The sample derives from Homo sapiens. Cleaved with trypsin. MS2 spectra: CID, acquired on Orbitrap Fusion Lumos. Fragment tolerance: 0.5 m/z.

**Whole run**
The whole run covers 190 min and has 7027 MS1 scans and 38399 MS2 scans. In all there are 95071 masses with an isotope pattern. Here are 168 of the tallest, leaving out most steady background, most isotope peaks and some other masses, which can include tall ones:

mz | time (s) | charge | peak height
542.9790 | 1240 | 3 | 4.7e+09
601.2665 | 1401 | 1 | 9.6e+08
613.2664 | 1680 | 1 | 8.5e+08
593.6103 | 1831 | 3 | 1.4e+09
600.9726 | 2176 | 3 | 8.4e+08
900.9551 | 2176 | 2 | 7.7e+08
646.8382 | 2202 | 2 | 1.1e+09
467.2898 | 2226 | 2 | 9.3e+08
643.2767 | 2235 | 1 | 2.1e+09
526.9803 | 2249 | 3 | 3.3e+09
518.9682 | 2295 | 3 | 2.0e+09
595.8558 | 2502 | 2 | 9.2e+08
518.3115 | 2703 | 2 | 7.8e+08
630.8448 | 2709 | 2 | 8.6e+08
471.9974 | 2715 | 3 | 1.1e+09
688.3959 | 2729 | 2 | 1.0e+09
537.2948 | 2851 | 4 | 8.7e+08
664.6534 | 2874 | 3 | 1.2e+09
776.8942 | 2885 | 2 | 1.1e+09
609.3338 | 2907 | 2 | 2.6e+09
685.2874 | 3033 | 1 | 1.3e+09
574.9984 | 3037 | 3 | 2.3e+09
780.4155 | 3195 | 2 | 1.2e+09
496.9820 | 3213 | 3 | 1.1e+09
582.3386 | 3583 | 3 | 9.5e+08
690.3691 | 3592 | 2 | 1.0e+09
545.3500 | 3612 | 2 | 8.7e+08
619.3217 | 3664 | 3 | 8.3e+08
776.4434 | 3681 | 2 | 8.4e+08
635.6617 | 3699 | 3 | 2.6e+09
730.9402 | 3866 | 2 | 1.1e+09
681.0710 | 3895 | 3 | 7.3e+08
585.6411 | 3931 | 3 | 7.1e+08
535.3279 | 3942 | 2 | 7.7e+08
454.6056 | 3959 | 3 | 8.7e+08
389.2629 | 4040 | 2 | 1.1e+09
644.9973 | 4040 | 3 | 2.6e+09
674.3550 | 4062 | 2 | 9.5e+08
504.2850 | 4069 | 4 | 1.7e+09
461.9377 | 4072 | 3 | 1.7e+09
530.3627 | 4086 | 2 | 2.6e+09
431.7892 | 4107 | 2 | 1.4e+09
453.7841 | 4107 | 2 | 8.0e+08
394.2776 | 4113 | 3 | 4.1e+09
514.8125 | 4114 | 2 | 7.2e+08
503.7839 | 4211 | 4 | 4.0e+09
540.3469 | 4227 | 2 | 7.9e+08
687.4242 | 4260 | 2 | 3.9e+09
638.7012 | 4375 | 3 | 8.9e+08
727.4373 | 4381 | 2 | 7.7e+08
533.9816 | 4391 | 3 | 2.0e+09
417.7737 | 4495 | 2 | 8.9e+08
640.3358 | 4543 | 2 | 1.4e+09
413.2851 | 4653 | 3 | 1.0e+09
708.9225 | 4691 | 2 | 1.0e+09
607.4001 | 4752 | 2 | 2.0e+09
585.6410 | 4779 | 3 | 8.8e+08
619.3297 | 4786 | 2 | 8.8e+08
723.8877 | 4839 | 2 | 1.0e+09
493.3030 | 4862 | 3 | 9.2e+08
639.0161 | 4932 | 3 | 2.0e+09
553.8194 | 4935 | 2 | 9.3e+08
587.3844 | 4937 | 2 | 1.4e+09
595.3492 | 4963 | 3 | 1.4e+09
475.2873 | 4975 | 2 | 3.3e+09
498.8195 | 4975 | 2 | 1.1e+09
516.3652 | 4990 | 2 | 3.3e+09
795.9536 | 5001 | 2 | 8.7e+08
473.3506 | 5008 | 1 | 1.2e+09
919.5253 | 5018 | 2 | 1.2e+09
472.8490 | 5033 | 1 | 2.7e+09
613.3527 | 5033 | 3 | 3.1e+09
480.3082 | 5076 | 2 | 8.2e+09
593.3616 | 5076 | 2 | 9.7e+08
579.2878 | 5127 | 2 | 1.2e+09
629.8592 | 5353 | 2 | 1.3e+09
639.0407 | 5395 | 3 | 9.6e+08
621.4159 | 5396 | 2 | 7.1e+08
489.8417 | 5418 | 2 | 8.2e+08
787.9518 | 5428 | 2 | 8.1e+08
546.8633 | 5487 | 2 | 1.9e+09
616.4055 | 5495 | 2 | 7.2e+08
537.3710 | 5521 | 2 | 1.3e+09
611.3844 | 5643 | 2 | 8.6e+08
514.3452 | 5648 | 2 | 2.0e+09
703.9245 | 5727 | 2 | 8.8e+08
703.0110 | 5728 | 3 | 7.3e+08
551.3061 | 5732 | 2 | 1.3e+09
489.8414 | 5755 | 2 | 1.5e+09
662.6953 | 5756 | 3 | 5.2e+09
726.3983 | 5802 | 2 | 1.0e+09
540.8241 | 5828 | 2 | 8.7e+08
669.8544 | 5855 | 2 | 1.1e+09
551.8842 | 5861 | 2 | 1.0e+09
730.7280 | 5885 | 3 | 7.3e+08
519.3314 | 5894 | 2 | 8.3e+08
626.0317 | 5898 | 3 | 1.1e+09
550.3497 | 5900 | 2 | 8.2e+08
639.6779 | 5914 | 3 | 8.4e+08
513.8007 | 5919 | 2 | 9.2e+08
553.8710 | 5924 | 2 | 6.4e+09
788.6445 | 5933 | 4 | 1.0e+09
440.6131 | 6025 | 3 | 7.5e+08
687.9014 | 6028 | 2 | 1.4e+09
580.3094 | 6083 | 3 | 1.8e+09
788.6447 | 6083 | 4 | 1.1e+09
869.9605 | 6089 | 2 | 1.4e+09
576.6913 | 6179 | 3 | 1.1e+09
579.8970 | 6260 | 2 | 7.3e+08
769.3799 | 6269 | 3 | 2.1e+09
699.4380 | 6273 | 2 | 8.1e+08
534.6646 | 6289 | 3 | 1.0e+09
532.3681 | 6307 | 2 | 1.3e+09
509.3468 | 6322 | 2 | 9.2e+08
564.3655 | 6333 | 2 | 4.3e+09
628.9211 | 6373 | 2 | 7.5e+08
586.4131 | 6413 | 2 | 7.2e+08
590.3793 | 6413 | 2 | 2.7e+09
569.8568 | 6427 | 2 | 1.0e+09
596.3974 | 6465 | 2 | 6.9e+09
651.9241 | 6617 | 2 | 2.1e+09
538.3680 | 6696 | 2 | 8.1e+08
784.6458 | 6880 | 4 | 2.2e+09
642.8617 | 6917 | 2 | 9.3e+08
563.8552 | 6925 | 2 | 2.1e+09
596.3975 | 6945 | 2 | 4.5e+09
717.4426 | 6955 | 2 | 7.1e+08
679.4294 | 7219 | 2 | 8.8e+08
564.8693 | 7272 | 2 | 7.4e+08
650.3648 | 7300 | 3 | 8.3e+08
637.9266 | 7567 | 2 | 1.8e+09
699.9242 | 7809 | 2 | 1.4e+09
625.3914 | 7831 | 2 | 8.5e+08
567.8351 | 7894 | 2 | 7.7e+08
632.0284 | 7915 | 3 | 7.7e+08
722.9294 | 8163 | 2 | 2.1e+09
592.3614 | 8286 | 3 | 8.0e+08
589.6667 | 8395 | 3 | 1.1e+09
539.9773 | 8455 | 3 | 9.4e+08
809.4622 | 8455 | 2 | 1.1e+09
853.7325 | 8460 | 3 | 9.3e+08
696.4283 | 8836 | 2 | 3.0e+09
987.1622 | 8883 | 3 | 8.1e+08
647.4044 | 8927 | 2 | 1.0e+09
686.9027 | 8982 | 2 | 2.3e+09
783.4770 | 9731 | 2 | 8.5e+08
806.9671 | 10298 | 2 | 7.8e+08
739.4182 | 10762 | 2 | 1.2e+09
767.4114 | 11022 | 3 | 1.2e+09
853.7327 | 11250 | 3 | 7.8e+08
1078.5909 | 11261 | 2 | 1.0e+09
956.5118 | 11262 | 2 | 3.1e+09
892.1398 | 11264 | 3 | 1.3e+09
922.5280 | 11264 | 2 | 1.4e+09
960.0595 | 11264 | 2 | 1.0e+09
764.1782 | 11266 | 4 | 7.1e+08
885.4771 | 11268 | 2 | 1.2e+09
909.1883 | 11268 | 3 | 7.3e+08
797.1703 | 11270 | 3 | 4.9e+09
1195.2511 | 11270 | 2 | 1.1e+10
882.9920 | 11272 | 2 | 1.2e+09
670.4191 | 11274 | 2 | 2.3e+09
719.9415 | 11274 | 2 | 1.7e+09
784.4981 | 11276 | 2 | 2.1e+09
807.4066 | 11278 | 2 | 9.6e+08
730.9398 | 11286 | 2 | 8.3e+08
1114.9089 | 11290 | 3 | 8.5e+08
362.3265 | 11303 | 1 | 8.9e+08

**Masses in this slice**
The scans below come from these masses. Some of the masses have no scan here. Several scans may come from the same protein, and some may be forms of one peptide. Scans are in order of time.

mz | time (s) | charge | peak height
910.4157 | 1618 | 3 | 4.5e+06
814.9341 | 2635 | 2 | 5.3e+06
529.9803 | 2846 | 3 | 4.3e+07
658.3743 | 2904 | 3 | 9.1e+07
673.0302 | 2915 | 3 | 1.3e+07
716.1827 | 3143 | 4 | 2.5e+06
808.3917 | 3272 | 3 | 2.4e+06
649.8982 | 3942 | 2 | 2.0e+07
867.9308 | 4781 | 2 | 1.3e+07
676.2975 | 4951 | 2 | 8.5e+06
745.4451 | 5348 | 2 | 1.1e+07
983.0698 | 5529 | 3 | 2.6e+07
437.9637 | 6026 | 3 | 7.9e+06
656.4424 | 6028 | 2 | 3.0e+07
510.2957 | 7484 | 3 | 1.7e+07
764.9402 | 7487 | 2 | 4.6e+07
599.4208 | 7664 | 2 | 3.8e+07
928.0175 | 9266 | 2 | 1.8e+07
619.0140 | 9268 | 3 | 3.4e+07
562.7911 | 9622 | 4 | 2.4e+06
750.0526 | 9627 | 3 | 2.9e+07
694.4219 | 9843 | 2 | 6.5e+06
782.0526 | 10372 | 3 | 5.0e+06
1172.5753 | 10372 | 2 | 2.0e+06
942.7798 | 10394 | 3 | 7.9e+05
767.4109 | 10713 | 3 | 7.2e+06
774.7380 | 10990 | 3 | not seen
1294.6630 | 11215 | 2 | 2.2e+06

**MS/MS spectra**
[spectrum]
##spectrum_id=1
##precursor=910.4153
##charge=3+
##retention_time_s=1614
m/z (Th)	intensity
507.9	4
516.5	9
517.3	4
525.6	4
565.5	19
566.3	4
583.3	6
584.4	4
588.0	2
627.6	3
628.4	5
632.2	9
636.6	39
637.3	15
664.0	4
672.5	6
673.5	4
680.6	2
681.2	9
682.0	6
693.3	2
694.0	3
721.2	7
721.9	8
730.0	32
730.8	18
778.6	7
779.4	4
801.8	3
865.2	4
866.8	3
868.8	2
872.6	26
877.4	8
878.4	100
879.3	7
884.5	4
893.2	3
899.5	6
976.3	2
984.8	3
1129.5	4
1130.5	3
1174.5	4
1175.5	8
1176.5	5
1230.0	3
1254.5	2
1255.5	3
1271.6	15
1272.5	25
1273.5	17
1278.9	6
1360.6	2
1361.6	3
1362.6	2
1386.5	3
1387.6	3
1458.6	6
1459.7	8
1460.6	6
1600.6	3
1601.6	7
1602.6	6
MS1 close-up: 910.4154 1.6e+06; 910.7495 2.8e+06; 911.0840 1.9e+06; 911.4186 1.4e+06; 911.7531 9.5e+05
Peptide: [+229.1629]-RQS[+79.9663]GLYDSQNPPTVNNC[+57.0215]AQDR
Conf.: 80%
Competing matches: [+229.1629]-RQSGLY[+79.9663]DSQNPPTVNNC[+57.0215]AQDR (prob. 5%)
Labelled peaks for the first candidate:
516.5 b7-H3PO4²⁺
565.5 b7²⁺
583.3 b3-H3PO4
632.2 y5-NH3
636.6 y11²⁺
681.2 b3
693.3 y12²⁺
730.0 b10²⁺
976.3 y8
1129.5 b7
1130.5 b7 13C
1174.5 y10
1271.6 y11
1360.6 b10-H3PO4
1458.6 b10
1600.6 y14

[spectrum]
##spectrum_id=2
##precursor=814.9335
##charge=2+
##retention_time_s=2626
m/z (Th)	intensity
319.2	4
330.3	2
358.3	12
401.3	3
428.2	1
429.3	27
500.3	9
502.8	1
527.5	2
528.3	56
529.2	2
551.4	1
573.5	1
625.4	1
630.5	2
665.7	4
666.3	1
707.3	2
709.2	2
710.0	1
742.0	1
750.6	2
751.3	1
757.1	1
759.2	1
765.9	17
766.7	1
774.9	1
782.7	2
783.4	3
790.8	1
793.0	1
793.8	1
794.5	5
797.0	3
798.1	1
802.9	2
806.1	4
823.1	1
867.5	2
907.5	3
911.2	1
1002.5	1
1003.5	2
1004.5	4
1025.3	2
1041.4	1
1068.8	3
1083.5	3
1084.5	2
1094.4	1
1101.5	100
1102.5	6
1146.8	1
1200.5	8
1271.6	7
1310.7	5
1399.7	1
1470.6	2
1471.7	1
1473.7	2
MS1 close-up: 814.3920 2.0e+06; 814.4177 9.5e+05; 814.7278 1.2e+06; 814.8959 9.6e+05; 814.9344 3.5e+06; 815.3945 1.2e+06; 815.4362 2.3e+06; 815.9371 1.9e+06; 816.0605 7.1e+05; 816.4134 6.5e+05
Peptide: [+229.1629]-QAVPPPAGFTDSGR
Conf.: 99%
Competing matches: nothing close
Labelled peaks:
319.2 y3
330.3 a1
358.3 b1
401.3 a2
429.3 b2
500.3 a3
528.3 b3
529.2 b3 13C
806.1 p-H2O²⁺
907.5 y9
1004.5 y10
1083.5 y11-H2O
1101.5 y11
1102.5 y11 13C
1200.5 y12
1271.6 y13
1310.7 b11

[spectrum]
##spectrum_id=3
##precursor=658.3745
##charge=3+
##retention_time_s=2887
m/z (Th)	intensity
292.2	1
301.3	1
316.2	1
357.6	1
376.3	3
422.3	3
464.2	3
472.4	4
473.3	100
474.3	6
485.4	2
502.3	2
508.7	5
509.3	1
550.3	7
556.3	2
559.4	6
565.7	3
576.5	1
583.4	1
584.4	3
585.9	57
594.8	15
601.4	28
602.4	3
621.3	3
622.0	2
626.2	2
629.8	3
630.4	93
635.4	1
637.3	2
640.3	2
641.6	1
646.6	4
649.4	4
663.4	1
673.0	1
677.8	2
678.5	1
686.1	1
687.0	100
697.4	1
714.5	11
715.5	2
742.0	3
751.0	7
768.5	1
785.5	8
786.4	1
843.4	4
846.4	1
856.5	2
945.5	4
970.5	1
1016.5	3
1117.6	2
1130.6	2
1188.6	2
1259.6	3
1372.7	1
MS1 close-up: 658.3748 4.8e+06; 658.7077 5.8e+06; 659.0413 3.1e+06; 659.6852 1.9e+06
Peptide: [+229.1629]-SEGANGTVATAAIQPK[+229.1629]
Conf.: 99%
Competing matches: nothing close
Labelled peaks:
376.3 y1
464.2 b8-H2O²⁺
473.3 y2
474.3 y2 13C
508.7 b9²⁺
550.3 b10-H2O²⁺
559.4 b10²⁺
584.4 y3-NH3
585.9 b11-H2O²⁺
594.8 b11²⁺
601.4 y3
602.4 y3 13C
621.3 b12-H2O²⁺
630.4 b12²⁺
677.8 b13-H2O²⁺
687.0 b13²⁺
714.5 y4
715.5 y4 13C
742.0 b14-H2O²⁺
751.0 b14²⁺
785.5 y5
786.4 y5 13C
945.5 b8
1016.5 b9
1117.6 b10
1188.6 b11
1259.6 b12

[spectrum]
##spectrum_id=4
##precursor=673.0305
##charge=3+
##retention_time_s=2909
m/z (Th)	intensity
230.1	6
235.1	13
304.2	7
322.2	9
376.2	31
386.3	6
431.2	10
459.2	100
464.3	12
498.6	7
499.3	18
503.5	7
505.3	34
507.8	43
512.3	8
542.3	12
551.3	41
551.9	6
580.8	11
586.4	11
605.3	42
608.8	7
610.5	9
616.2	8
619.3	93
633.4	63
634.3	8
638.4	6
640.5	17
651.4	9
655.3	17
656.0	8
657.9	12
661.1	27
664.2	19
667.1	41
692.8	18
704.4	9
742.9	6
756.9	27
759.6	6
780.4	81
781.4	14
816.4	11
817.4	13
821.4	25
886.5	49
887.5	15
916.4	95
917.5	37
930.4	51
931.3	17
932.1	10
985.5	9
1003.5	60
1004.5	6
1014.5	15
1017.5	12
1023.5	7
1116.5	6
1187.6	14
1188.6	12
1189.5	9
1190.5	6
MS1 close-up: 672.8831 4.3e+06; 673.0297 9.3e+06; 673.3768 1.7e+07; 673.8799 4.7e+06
Peptide: [+229.1629]-GVLSSQDSPHFQEK[+229.1629]
Conf.: 99%
Competing matches: nothing close
Labelled peaks:
376.2 y1
386.3 b2
459.2 b7²⁺ or y5²⁺
499.3 b3
505.3 y2
507.8 y6²⁺
551.3 y7²⁺ or b9²⁺
586.4 b4
608.8 y8²⁺
610.5 b10-H2O²⁺
616.2 y3-NH3
619.3 b10²⁺
633.4 y3
634.3 y3 13C
667.1 p-H2O³⁺
692.8 b11²⁺
756.9 b12²⁺
780.4 y4
781.4 y4 13C
816.4 y12²⁺
821.4 b13²⁺
916.4 b7
917.5 y5
985.5 b8-H2O
1003.5 b8
1004.5 b8 13C
1014.5 y6

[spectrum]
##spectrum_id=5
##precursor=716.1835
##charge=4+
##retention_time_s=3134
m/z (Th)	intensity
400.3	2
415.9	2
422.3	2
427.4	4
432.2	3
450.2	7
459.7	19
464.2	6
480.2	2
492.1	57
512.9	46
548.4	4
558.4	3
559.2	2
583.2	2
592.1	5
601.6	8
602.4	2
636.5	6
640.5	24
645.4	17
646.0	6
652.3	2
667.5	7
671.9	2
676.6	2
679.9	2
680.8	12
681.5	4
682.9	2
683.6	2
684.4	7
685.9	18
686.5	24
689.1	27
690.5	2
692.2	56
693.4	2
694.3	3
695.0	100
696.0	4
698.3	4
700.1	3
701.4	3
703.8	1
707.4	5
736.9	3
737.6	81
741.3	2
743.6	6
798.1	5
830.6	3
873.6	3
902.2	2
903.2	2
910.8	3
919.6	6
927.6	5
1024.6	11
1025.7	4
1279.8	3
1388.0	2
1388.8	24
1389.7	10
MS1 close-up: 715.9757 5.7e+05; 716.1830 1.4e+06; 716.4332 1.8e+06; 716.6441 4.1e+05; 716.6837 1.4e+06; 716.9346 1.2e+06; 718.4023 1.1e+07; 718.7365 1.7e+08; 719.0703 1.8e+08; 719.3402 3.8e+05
Peptide: [+229.1629]-NK[+229.1629]PGPYSSVPPPSAPPPK[+229.1629]K[+229.1629]
Conf.: 99%
Competing matches: nothing close
Labelled peaks:
459.7 y9³⁺
464.2 y4²⁺
492.1 y10³⁺
512.9 y5²⁺
558.4 b6²⁺
592.1 y7²⁺
640.5 y8²⁺
645.4 b8²⁺
684.4 b2-NH3
685.9 b9-H2O²⁺
689.1 y9²⁺
695.0 b9²⁺
701.4 b2
737.6 y10²⁺
743.6 b10²⁺
919.6 b14²⁺
927.6 y4
1024.6 y5
1025.7 y5 13C
1279.8 y8
1388.8 b9
1389.7 b9 13C

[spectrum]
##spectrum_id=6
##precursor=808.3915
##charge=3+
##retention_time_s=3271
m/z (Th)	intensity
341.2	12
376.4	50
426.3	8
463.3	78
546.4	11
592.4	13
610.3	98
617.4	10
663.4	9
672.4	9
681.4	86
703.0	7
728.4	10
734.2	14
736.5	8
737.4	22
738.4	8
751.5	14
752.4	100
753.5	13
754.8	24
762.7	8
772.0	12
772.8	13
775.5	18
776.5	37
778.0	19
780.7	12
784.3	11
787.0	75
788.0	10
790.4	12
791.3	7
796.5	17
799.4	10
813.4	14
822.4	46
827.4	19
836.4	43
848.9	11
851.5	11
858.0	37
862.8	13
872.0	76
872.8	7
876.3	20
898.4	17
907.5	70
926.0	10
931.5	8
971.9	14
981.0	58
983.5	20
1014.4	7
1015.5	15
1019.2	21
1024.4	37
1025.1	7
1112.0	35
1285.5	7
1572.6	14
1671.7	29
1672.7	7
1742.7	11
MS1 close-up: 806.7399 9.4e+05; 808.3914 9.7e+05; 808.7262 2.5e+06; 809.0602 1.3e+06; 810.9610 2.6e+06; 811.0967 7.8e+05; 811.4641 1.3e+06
Peptide: VTGEADVEFATHEDAVAAM[+15.9949]SK[+229.1629]
Conf.: 99%
Competing matches: nothing close
Labelled peaks:
341.2 y4²⁺
376.4 y1
426.3 y6²⁺
463.3 y2
592.4 y3-H2O
610.3 y3
663.4 y4-H2O
672.4 b7
681.4 y4
703.0 y11²⁺
751.5 b14²⁺
752.4 y5
753.5 y5 13C
775.5 y20³⁺
778.0 b15-H2O²⁺
787.0 b15²⁺
827.4 b16-H2O²⁺
836.4 b16²⁺
851.5 y6
862.8 b17-H2O²⁺
872.0 b17²⁺
876.3 y14²⁺
898.4 b18-H2O²⁺
907.5 b18²⁺
926.0 y15²⁺
971.9 b19-H2O²⁺
981.0 b19²⁺
983.5 y16²⁺
1015.5 b20-H2O²⁺
1019.2 y17²⁺
1024.4 b20²⁺
1112.0 y19²⁺
1285.5 y10-H2O
1572.6 b15
1671.7 b16
1672.7 b16 13C
1742.7 b17

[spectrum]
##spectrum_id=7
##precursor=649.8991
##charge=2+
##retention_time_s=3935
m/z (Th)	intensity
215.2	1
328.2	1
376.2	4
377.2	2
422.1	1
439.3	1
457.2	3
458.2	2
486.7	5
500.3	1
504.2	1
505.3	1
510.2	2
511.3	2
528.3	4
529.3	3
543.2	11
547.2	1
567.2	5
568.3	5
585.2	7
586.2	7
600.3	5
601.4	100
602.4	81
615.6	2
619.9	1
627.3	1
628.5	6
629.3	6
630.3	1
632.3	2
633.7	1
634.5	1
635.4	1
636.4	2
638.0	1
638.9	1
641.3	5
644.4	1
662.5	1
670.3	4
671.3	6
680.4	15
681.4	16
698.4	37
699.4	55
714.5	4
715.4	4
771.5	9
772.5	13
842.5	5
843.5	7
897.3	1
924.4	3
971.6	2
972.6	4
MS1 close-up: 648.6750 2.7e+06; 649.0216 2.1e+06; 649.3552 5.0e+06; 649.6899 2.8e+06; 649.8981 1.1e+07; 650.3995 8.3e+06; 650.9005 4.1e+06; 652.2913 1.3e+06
Peptide: TLIEAGLPQK[+229.1629]
Conf.: 99%
Competing matches: nothing close
Labelled peaks:
376.2 y1
457.2 b4
528.3 b5
543.2 y8²⁺
567.2 b6-H2O
585.2 b6
601.4 y3
670.3 a7
680.4 b7-H2O
681.4 b7-NH3
698.4 b7
714.5 y4
771.5 y5
842.5 y6

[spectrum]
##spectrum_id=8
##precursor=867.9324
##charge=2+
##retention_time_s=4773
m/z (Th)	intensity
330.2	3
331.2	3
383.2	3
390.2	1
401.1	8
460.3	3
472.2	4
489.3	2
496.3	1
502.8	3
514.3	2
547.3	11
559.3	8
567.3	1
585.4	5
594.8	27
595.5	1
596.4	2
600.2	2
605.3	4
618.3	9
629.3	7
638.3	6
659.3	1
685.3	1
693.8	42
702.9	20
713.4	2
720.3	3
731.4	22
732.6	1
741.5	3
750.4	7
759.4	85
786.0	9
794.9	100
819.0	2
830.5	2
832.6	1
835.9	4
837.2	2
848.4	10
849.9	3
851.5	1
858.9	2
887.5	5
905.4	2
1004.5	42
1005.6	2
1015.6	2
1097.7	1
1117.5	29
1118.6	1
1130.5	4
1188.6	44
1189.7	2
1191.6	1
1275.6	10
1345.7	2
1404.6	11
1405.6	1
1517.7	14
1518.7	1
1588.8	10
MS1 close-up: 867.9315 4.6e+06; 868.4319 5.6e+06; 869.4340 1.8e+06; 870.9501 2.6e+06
Peptide: [+229.1629]-C[+57.0215]SQDQGVLASELAQ
Conf.: 99%
Competing matches: nothing close
Labelled peaks:
331.2 y3
390.2 b1
460.3 y4
547.3 y5
605.3 b3
618.3 y6
713.4 y7-H2O
720.3 b4
731.4 y7
732.6 y7 13C
848.4 b5
858.9 p-H2O²⁺
905.4 b6
1004.5 b7
1005.6 b7 13C
1117.5 b8
1118.6 b8 13C
1130.5 y11
1188.6 b9
1189.7 b9 13C
1275.6 b10
1345.7 y13
1404.6 b11
1405.6 b11 13C
1517.7 b12
1518.7 b12 13C
1588.8 b13

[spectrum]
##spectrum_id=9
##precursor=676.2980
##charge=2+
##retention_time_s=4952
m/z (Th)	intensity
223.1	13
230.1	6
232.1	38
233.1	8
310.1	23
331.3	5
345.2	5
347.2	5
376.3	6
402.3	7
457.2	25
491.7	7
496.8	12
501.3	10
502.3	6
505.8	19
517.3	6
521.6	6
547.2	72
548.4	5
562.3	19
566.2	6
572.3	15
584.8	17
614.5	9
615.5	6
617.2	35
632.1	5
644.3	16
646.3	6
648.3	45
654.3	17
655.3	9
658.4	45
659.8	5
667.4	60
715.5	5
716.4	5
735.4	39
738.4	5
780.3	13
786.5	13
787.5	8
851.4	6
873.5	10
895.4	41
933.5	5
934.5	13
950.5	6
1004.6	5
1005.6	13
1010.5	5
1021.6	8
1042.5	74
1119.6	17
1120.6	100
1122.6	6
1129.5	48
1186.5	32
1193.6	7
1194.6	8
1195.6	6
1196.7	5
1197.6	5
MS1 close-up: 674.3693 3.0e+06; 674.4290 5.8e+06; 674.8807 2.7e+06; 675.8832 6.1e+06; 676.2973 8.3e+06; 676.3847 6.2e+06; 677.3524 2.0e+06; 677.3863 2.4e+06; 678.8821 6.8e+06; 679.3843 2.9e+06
Peptide: [+229.1629]-DLNYC[+57.0215]FSGM[+15.9949]
Conf.: 99%
Competing matches: nothing close
Labelled peaks:
223.1 y2
310.1 y3
345.2 b1
457.2 y4
572.3 b3
617.2 y5
667.4 p-H2O²⁺
735.4 b4
780.3 y6
895.4 b5
1042.5 b6
1129.5 b7
1186.5 b8

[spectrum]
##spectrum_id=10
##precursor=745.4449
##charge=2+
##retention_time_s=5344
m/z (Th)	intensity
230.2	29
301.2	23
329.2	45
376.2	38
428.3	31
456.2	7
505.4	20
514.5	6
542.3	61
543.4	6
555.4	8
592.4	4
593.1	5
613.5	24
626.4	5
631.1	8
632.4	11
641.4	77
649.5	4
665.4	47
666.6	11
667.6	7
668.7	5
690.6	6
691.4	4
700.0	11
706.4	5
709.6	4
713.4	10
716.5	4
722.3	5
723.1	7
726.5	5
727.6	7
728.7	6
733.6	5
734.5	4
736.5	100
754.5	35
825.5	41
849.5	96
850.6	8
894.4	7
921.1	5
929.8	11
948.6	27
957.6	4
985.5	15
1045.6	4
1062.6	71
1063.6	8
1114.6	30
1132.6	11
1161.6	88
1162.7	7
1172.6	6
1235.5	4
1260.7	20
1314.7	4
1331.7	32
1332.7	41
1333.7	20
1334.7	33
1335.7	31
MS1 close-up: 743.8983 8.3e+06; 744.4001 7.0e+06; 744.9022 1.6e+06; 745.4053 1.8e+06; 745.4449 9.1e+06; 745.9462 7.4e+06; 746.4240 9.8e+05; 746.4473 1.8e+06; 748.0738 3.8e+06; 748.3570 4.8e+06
Peptide: [+229.1629]-VVNVLAC[+57.0215]EK[+229.1629]
Conf.: 99%
Competing matches: nothing close
Labelled peaks:
301.2 a1
329.2 b1
376.2 y1
428.3 b2
505.4 y2
542.3 b3
543.4 b3 13C
613.5 a4
641.4 b4
665.4 y3
726.5 a5
736.5 p-H2O²⁺
754.5 b5
825.5 b6
849.5 y5
850.6 y5 13C
948.6 y6
957.6 a7
985.5 b7
1045.6 y7-NH3
1062.6 y7
1063.6 y7 13C
1114.6 b8
1161.6 y8
1162.7 y8 13C

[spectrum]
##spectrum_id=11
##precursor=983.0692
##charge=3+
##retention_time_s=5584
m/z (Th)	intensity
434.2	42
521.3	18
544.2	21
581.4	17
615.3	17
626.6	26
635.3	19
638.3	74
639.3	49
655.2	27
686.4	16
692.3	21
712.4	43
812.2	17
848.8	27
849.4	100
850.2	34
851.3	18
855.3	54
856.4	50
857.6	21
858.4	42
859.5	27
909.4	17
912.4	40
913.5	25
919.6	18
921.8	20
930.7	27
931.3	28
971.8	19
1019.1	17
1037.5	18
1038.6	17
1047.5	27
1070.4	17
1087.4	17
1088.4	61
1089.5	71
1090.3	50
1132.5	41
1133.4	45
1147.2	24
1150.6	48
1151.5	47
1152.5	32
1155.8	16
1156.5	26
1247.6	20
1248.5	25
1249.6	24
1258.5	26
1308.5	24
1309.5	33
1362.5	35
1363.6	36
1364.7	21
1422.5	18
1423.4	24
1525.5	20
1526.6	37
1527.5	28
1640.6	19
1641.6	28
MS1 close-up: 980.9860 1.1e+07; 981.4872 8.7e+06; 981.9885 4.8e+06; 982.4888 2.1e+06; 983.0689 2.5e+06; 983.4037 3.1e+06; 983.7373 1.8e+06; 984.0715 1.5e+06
Peptide: [+229.1629]-GAYGGGYGGYDDYN[+0.9840]GYNDGYGFGSDR
Conf.: 75%
Competing matches: [+229.1629]-GAYGGGYGGYDDYNGYN[+0.9840]DGYGFGSDR (prob. 20%)
Labelled peaks for the first candidate:
434.2 y4
521.3 b3
544.2 y10²⁺
581.4 y5
635.3 b5
638.3 y6
692.3 b6
849.4 b15²⁺
855.3 b7
858.4 y8
859.5 y8 13C
912.4 b8
913.5 b8 13C
921.8 b16-H2O²⁺
931.3 b16²⁺
1070.4 y10-NH3
1087.4 y10
1132.5 b10
1155.8 b20²⁺
1247.6 b11
1248.5 b22-H2O²⁺
1362.5 b12
1363.6 b12 13C
1422.5 y13
1525.5 b13
1640.6 b14

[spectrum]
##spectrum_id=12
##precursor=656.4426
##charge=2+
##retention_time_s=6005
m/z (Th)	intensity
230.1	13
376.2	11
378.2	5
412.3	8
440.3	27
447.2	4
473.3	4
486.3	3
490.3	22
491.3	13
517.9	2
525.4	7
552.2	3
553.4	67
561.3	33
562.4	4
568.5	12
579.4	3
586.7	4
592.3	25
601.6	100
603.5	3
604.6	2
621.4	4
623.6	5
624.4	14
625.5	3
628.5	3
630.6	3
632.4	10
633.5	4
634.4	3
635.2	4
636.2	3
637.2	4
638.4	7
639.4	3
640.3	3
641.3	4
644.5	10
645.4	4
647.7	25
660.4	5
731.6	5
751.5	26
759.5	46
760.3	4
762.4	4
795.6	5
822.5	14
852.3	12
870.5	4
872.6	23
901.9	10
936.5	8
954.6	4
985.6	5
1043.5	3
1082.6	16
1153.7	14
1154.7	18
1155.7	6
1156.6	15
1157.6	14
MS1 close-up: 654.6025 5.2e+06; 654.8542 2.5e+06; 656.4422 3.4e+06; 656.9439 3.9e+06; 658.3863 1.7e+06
Peptide: [+229.1629]-PLIVVANK[+229.1629]
Conf.: 99%
Competing matches: nothing close
Labelled peaks:
376.2 y1
412.3 a2
440.3 b2
473.3 y2-NH3
490.3 y2
525.4 a3
553.4 b3
561.3 y3
562.4 y3 13C
647.7 p-H2O²⁺
660.4 y4
751.5 b5
759.5 y5
760.3 y5 13C
822.5 b6
872.6 y6
936.5 b7
985.6 y7

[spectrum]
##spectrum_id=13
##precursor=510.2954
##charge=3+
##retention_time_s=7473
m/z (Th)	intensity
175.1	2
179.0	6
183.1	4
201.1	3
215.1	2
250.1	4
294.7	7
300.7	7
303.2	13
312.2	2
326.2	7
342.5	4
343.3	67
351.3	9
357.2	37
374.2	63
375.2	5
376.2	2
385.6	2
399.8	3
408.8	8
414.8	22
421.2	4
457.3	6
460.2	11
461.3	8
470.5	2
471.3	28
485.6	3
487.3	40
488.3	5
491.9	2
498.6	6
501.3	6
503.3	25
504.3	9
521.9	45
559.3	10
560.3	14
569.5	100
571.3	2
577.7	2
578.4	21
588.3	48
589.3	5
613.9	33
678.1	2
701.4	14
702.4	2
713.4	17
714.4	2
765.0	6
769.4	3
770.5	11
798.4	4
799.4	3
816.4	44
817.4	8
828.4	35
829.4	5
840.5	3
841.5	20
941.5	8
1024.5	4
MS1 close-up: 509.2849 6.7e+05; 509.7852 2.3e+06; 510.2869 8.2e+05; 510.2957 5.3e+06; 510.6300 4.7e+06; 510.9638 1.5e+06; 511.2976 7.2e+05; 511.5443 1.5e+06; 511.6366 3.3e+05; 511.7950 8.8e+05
Peptide: [+229.1629]-IC[+57.0215]PIDITLAQR
Conf.: 99%
Competing matches: nothing close
Labelled peaks:
175.1 y1
294.7 y5²⁺
303.2 y2
343.3 b1
351.3 y6²⁺
357.2 b4²⁺ or y3-NH3
374.2 y3
375.2 y3 13C
408.8 y7²⁺
414.8 b5²⁺
471.3 b6²⁺
487.3 y4
488.3 y4 13C
503.3 b2
504.3 b2 13C
521.9 b7²⁺
569.5 b8-H2O²⁺
571.3 y5-NH3
578.4 b8²⁺
588.3 y5
589.3 y5 13C
613.9 b9²⁺
678.1 b10²⁺
701.4 y6
702.4 y6 13C
713.4 b4
714.4 b4 13C
798.4 y7-H2O
816.4 y7
817.4 y7 13C
828.4 b5
829.4 b5 13C
941.5 b6
1024.5 b7-H2O

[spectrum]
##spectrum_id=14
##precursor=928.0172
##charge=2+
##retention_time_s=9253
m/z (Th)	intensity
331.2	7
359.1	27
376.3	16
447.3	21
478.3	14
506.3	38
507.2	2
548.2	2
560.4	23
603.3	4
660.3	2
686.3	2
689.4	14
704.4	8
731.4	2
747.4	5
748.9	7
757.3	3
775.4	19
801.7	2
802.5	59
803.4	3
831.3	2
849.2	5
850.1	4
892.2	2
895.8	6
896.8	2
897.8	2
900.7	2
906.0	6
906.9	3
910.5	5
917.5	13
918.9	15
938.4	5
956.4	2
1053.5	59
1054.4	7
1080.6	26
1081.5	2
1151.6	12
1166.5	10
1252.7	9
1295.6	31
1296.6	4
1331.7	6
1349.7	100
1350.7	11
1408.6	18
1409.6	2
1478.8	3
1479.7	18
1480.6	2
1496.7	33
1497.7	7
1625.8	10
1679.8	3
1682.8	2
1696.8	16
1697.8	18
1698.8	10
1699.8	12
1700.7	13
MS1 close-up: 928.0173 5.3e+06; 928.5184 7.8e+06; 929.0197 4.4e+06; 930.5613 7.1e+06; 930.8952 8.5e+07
Peptide: [+229.1629]-EFPTAYDLEIAK[+229.1629]
Conf.: 99%
Competing matches: nothing close
Labelled peaks:
331.2 a1
359.1 b1
376.3 y1
447.3 y2
478.3 a2
506.3 b2
507.2 b2 13C
560.4 y3
603.3 b3
686.3 b4-H2O
689.4 y4
704.4 b4
747.4 a5
748.9 y11²⁺
757.3 b5-H2O
775.4 b5
802.5 y5
803.4 y5 13C
910.5 a6
917.5 y6
918.9 p-H2O²⁺
938.4 b6
1053.5 b7
1054.4 b7 13C
1080.6 y7
1081.5 y7 13C
1151.6 y8
1166.5 b8
1252.7 y9
1295.6 b9
1296.6 b9 13C
1331.7 y10-H2O
1349.7 y10
1350.7 y10 13C
1408.6 b10
1409.6 b10 13C
1478.8 y11-H2O
1479.7 b11
1480.6 b11 13C
1496.7 y11
1497.7 y11 13C

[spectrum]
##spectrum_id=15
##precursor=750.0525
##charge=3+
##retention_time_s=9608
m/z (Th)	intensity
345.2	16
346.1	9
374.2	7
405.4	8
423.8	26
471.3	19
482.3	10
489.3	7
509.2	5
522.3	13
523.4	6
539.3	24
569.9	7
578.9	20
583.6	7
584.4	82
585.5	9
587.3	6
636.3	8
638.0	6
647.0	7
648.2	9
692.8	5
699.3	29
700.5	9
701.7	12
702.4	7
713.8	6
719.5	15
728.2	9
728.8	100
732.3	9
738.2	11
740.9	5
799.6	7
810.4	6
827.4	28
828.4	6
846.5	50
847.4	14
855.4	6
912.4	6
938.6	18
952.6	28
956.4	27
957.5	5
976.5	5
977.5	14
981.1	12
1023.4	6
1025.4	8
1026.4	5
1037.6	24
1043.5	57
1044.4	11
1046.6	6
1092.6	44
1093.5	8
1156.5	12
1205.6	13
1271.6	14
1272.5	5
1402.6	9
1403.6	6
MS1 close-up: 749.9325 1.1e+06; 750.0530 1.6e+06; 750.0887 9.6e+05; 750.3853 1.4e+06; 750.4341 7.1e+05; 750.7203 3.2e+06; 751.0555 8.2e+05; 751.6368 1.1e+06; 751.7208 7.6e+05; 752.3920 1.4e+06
Peptide: [+229.1629]-AAVLYVMDLSEQC[+57.0215]GHGLR
Conf.: 99%
Competing matches: nothing close
Labelled peaks:
345.2 y3
374.2 b5²⁺
471.3 b3
482.3 y4
522.3 y9²⁺ or y5-NH3
539.3 y5
569.9 y10-H2O²⁺
578.9 y10²⁺
584.4 b4
585.5 b4 13C
636.3 y11²⁺
638.0 b10-H2O²⁺
647.0 b10²⁺
692.8 y12-H2O²⁺
699.3 y6
700.5 y6 13C
701.7 y12²⁺
810.4 y7-NH3
827.4 y7
846.5 b6
847.4 b6 13C
855.4 b13²⁺
952.6 b15²⁺
956.4 y8
957.5 y8 13C
977.5 b7
981.1 b16²⁺
1025.4 y9-H2O
1037.6 b17²⁺
1043.5 y9
1044.4 y9 13C
1092.6 b8
1093.5 b8 13C
1156.5 y10
1205.6 b9
1271.6 y11
1272.5 y11 13C
1402.6 y12
1403.6 y12 13C

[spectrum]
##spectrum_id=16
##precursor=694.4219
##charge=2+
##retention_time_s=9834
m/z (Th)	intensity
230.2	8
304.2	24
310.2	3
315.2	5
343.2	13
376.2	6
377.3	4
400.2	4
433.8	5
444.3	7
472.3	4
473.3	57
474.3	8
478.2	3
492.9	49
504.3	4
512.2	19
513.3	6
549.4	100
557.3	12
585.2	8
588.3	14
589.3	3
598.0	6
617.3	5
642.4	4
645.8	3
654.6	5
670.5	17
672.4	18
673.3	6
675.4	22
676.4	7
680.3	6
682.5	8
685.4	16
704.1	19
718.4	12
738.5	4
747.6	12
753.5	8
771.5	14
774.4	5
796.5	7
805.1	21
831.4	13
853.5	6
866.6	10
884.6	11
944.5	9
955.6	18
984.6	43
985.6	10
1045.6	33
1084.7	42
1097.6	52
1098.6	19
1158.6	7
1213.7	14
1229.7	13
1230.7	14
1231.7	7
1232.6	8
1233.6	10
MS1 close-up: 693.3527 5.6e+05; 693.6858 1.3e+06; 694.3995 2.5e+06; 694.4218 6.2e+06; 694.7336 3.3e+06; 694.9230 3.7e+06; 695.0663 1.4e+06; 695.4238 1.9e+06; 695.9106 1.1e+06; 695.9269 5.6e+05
Peptide: [+229.1629]-LTLLTLAEER
Conf.: 99%
Competing matches: nothing close
Labelled peaks:
304.2 y2
315.2 a1
343.2 b1
444.3 b2
504.3 y4
557.3 b3
617.3 y5
642.4 a4
670.5 b4
685.4 p-H2O²⁺
718.4 y6
753.5 b5-H2O
771.5 b5
831.4 y7
866.6 b6-H2O
884.6 b6
944.5 y8
955.6 b7
1045.6 y9
1084.7 b8
1213.7 b9

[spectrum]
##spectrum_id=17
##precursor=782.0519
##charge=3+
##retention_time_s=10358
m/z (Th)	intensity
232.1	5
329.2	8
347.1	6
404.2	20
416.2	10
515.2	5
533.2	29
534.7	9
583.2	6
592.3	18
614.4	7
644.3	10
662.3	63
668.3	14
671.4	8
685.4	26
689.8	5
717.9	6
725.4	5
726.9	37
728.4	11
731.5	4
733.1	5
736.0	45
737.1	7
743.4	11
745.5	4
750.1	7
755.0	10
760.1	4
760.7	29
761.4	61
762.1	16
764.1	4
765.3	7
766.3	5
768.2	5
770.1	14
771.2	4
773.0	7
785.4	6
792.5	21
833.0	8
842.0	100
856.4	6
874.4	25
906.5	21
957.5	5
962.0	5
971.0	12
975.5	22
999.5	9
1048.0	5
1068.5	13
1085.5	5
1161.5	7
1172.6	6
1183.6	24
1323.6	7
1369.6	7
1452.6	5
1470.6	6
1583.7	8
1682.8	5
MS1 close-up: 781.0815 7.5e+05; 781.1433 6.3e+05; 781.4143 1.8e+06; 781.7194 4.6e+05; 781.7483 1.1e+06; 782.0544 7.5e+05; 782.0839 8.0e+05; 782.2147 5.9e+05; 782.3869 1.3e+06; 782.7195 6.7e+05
Peptide: [+229.1629]-VSPTGGGPWDWTLVEEGDGR
Conf.: 99%
Competing matches: nothing close
Labelled peaks:
232.1 y2
329.2 b1
347.1 y3
404.2 y4
416.2 b2
515.2 y5-H2O
533.2 y5
534.7 b9²⁺
583.2 b10-H2O²⁺
592.3 b10²⁺
614.4 b4
644.3 y6-H2O
662.3 y6
671.4 b5
685.4 b11²⁺
726.9 b12-H2O²⁺
728.4 b6
736.0 b12²⁺
761.4 y7
785.4 b7
792.5 b13²⁺
833.0 b14-H2O²⁺
842.0 b14²⁺
856.4 y8-H2O
874.4 y8
906.5 b15²⁺
957.5 y9-H2O
962.0 b16-H2O²⁺
971.0 b16²⁺
975.5 y9
999.5 b17²⁺ or y19-H2O²⁺
1048.0 b18-H2O²⁺
1068.5 b9
1085.5 b19²⁺
1161.5 y10
1183.6 b10
1369.6 b11
1452.6 b12-H2O
1470.6 b12
1583.7 b13
1682.8 b14

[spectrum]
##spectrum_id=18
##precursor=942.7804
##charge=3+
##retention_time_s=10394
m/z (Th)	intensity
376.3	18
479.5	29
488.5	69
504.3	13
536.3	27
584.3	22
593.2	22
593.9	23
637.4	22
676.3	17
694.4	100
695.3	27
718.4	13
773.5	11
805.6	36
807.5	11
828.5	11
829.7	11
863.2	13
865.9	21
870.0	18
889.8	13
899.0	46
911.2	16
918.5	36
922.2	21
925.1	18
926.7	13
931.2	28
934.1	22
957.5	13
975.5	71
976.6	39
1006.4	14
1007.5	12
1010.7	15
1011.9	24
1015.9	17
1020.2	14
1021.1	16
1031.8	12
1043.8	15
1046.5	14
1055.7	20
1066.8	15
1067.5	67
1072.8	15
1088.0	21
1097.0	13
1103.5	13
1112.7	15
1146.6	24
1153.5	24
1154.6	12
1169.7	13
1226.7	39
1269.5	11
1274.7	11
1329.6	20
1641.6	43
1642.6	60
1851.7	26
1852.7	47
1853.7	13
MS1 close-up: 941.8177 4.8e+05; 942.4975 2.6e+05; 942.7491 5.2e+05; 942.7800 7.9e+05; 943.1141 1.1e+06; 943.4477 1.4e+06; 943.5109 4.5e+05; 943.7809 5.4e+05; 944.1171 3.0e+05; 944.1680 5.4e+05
Peptide: VLATDFDDEFDDEEPLPAIGTC[+57.0215]K[+229.1629]
Conf.: 90%
Competing matches: nothing close
Labelled peaks:
376.3 y1
488.5 y7²⁺
536.3 y2
637.4 y3
676.3 y4-H2O
694.4 y4
695.3 y4 13C
807.5 y5
828.5 y13-H2O²⁺
870.0 b15²⁺
911.2 y14²⁺
926.7 b16²⁺
957.5 y7-H2O
975.5 y7
976.6 y7 13C
1006.4 b9
1010.7 b18²⁺
1153.5 b10
1154.6 b10 13C
1641.6 b14
1851.7 b16

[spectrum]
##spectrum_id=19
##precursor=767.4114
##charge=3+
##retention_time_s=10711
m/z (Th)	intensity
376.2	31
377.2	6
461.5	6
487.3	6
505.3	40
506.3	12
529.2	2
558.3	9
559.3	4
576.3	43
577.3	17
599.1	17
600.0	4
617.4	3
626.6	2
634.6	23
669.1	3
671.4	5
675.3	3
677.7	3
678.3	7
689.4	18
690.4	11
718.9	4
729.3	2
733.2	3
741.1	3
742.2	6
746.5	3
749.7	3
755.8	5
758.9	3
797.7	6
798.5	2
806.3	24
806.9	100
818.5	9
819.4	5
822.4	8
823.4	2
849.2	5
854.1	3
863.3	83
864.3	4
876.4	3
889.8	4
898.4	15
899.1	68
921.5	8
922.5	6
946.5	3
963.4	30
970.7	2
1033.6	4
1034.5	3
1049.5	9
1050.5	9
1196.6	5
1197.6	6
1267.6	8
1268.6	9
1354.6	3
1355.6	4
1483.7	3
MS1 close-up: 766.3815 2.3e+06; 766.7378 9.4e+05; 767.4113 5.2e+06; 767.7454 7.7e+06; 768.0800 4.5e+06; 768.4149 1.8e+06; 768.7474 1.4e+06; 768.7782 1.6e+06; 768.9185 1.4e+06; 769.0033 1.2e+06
Peptide: [+229.1629]-STGEAFVQFASQEIAEK[+229.1629]
Conf.: 99%
Competing matches: nothing close
Labelled peaks:
376.2 y1
377.2 y1 13C
487.3 y2-H2O
505.3 y2
506.3 y2 13C
558.3 y3-H2O
576.3 y3
577.3 y3 13C
599.1 b9²⁺
626.6 y9²⁺
634.6 b10²⁺
671.4 y4-H2O
675.3 b5
689.4 y4
806.3 b13²⁺
818.5 y5
819.4 y5 13C
822.4 b6
823.4 b6 13C
849.2 y13²⁺
863.3 b14²⁺
898.4 b15²⁺
921.5 b7
946.5 y6
963.4 b16²⁺
1033.6 y7
1034.5 y7 13C
1049.5 b8
1196.6 b9
1267.6 b10
1354.6 b11

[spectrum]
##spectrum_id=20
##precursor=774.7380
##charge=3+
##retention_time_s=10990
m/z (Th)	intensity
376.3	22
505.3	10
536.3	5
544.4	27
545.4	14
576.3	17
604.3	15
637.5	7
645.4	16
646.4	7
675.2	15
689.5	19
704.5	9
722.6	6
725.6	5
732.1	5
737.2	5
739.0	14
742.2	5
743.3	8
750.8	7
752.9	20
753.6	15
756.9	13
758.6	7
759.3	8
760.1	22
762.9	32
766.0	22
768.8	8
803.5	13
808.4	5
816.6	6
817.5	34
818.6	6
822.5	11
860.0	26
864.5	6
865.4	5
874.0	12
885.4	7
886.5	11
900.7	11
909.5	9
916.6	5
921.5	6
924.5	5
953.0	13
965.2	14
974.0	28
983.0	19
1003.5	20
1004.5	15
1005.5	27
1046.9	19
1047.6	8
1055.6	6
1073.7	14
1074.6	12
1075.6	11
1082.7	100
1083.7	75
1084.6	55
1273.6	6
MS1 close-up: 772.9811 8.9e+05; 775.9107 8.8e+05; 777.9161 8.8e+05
Relative to scan 19, the neutral mass is about 21.98 Da heavier. Shared peaks include that scan's b7, y1, y2, y3 and y4. Moved by the same mass, divided by the ion's charge: that scan's b13²⁺ to 817.5, b14²⁺ to 874.0, b15²⁺ to 909.5, b16²⁺ to 974.0, y7 to 1055.6.
Peptide: [+229.1629]-STGEAFVQFASQEIAEK[+229.1629] plus a sodium ion in place of a proton (+21.982 Da), site not determined
Conf.: 90%
Competing matches: nothing close
Labelled peaks:
376.3 y1
505.3 y2
576.3 y3
604.3 b4
637.5 y9²⁺
689.5 y4
750.8 y11²⁺
768.8 p-H2O³⁺
808.4 b13-H2O²⁺
817.5 b13²⁺
822.5 b6 or y5-H2O
860.0 y13²⁺
874.0 b14²⁺
900.7 b15-H2O²⁺
909.5 b15²⁺
921.5 b7
924.5 y14²⁺
953.0 y15²⁺
965.2 b16-H2O²⁺
974.0 b16²⁺
1003.5 y16²⁺
1055.6 y7
1273.6 y9

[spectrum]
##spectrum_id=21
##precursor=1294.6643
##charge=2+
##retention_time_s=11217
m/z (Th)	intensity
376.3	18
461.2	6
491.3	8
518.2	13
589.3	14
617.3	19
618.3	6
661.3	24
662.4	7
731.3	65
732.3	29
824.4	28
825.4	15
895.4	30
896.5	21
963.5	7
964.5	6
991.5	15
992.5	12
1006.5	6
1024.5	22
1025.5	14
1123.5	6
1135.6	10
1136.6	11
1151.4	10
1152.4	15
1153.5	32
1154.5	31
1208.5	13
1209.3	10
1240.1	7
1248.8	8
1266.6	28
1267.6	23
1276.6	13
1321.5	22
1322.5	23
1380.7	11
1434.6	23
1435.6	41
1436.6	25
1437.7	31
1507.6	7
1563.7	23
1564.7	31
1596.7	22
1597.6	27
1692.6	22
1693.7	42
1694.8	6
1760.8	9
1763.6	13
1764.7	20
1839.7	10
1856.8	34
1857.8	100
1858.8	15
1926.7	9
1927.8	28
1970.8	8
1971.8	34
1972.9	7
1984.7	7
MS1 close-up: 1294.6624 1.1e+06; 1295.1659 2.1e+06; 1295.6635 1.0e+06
Peptide: [+229.1629]-SGSGVNPYC[+57.0215]GLIEEAYGLDK[+229.1629] selected as M+1
Conf.: 98%
Competing matches: nothing close
Labelled peaks:
376.3 y1
461.2 b3
491.3 y2
518.2 b4
589.3 a5
617.3 b5
618.3 b5 13C
661.3 y4
662.4 y4 13C
731.3 b6
732.3 b6 13C
824.4 y5
825.4 y5 13C
895.4 y6
896.5 y6 13C
963.5 a8
991.5 b8
992.5 b8 13C
1006.5 y7-H2O
1024.5 y7
1025.5 y7 13C
1123.5 a9
1151.4 b9
1153.5 y8
1208.5 b10
1209.3 b10 13C
1266.6 y9
1267.6 y9 13C
1321.5 b11
1434.6 b12
1436.6 y11
1563.7 b13
1596.7 y12
1692.6 b14
1763.6 b15
1839.7 y14-NH3
1856.8 y14
1926.7 b16
1970.8 y15

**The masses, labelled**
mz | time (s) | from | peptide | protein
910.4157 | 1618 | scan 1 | [+229.1629]-RQS[+79.9663]GLYDSQNPPTVNNC[+57.0215]AQDR (site uncertain) | FNBP1
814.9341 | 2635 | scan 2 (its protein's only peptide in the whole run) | [+229.1629]-QAVPPPAGFTDSGR | TPGS1 (rests on one peptide)
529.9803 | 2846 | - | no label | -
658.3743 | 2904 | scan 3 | [+229.1629]-SEGANGTVATAAIQPK[+229.1629] | SH3KBP1
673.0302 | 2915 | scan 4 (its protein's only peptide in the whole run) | [+229.1629]-GVLSSQDSPHFQEK[+229.1629] | FOXO3B (or a close relative) (rests on one peptide)
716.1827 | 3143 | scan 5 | [+229.1629]-NK[+229.1629]PGPYSSVPPPSAPPPK[+229.1629]K[+229.1629] | NOLC1
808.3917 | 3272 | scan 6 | VTGEADVEFATHEDAVAAM[+15.9949]SK[+229.1629] | HNRNPH1
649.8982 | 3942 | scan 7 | TLIEAGLPQK[+229.1629] | HNRNPR
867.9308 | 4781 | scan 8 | [+229.1629]-C[+57.0215]SQDQGVLASELAQ | CCDC86
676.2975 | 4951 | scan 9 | [+229.1629]-DLNYC[+57.0215]FSGM[+15.9949] | HNRNPH1 (or a close relative)
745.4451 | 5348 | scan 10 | [+229.1629]-VVNVLAC[+57.0215]EK[+229.1629] | THEMIS
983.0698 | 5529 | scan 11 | [+229.1629]-GAYGGGYGGYDDYN[+0.9840]GYNDGYGFGSDR (site uncertain) | HNRNPH1
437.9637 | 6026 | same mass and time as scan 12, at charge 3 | [+229.1629]-PLIVVANK[+229.1629] | GTPBP4
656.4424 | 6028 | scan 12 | [+229.1629]-PLIVVANK[+229.1629] | GTPBP4
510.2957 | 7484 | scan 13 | [+229.1629]-IC[+57.0215]PIDITLAQR | EIF2D
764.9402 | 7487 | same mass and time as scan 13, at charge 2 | [+229.1629]-IC[+57.0215]PIDITLAQR | EIF2D
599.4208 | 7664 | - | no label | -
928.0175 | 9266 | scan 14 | [+229.1629]-EFPTAYDLEIAK[+229.1629] | THEMIS
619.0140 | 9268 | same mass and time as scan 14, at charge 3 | [+229.1629]-EFPTAYDLEIAK[+229.1629] | THEMIS
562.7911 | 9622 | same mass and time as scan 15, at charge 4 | [+229.1629]-AAVLYVMDLSEQC[+57.0215]GHGLR | GTPBP4
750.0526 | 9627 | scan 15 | [+229.1629]-AAVLYVMDLSEQC[+57.0215]GHGLR | GTPBP4
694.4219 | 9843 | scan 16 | [+229.1629]-LTLLTLAEER | THEMIS
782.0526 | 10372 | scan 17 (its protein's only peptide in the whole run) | [+229.1629]-VSPTGGGPWDWTLVEEGDGR | AP5B1 (rests on one peptide)
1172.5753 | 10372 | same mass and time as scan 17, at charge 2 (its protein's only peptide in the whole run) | [+229.1629]-VSPTGGGPWDWTLVEEGDGR | AP5B1 (rests on one peptide)
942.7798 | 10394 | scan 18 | VLATDFDDEFDDEEPLPAIGTC[+57.0215]K[+229.1629] | FNBP1
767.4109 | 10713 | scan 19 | [+229.1629]-STGEAFVQFASQEIAEK[+229.1629] | HNRNPH1 (or a close relative)
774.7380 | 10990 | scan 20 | [+229.1629]-STGEAFVQFASQEIAEK[+229.1629] with a sodium ion in place of a proton (+21.982 Da); the site is not settled | HNRNPH1 (or a close relative)
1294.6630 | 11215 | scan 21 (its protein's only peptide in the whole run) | [+229.1629]-SGSGVNPYC[+57.0215]GLIEEAYGLDK[+229.1629] selected as M+1 | KPNA6 (rests on one peptide)

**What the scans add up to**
- Scans 1 and 18: 2 peptides of Formin-binding protein 1 (FNBP1, Q96RU3). These scans cover residues 495-515 and 534-556 of its 617 residues.
- Scans 6, 9, 11, 19 and 20: 4 peptides of Heterogeneous nuclear ribonucleoprotein H (HNRNPH1, P31943). These scans cover residues 151-167, 234-259, 263-271 and 327-347 of its 449 residues. 2 of the peptides could also come from a close relative.
- Scans 10, 14 and 16: 3 peptides of Protein THEMIS (THEMIS, Q8N1K5). These scans cover residues 348-359, 407-415 and 568-577 of its 641 residues.
- Scans 12 and 15: 2 peptides of GTP-binding protein 4 (GTPBP4, Q9BZE4). These scans cover residues 249-266 and 283-290 of its 634 residues.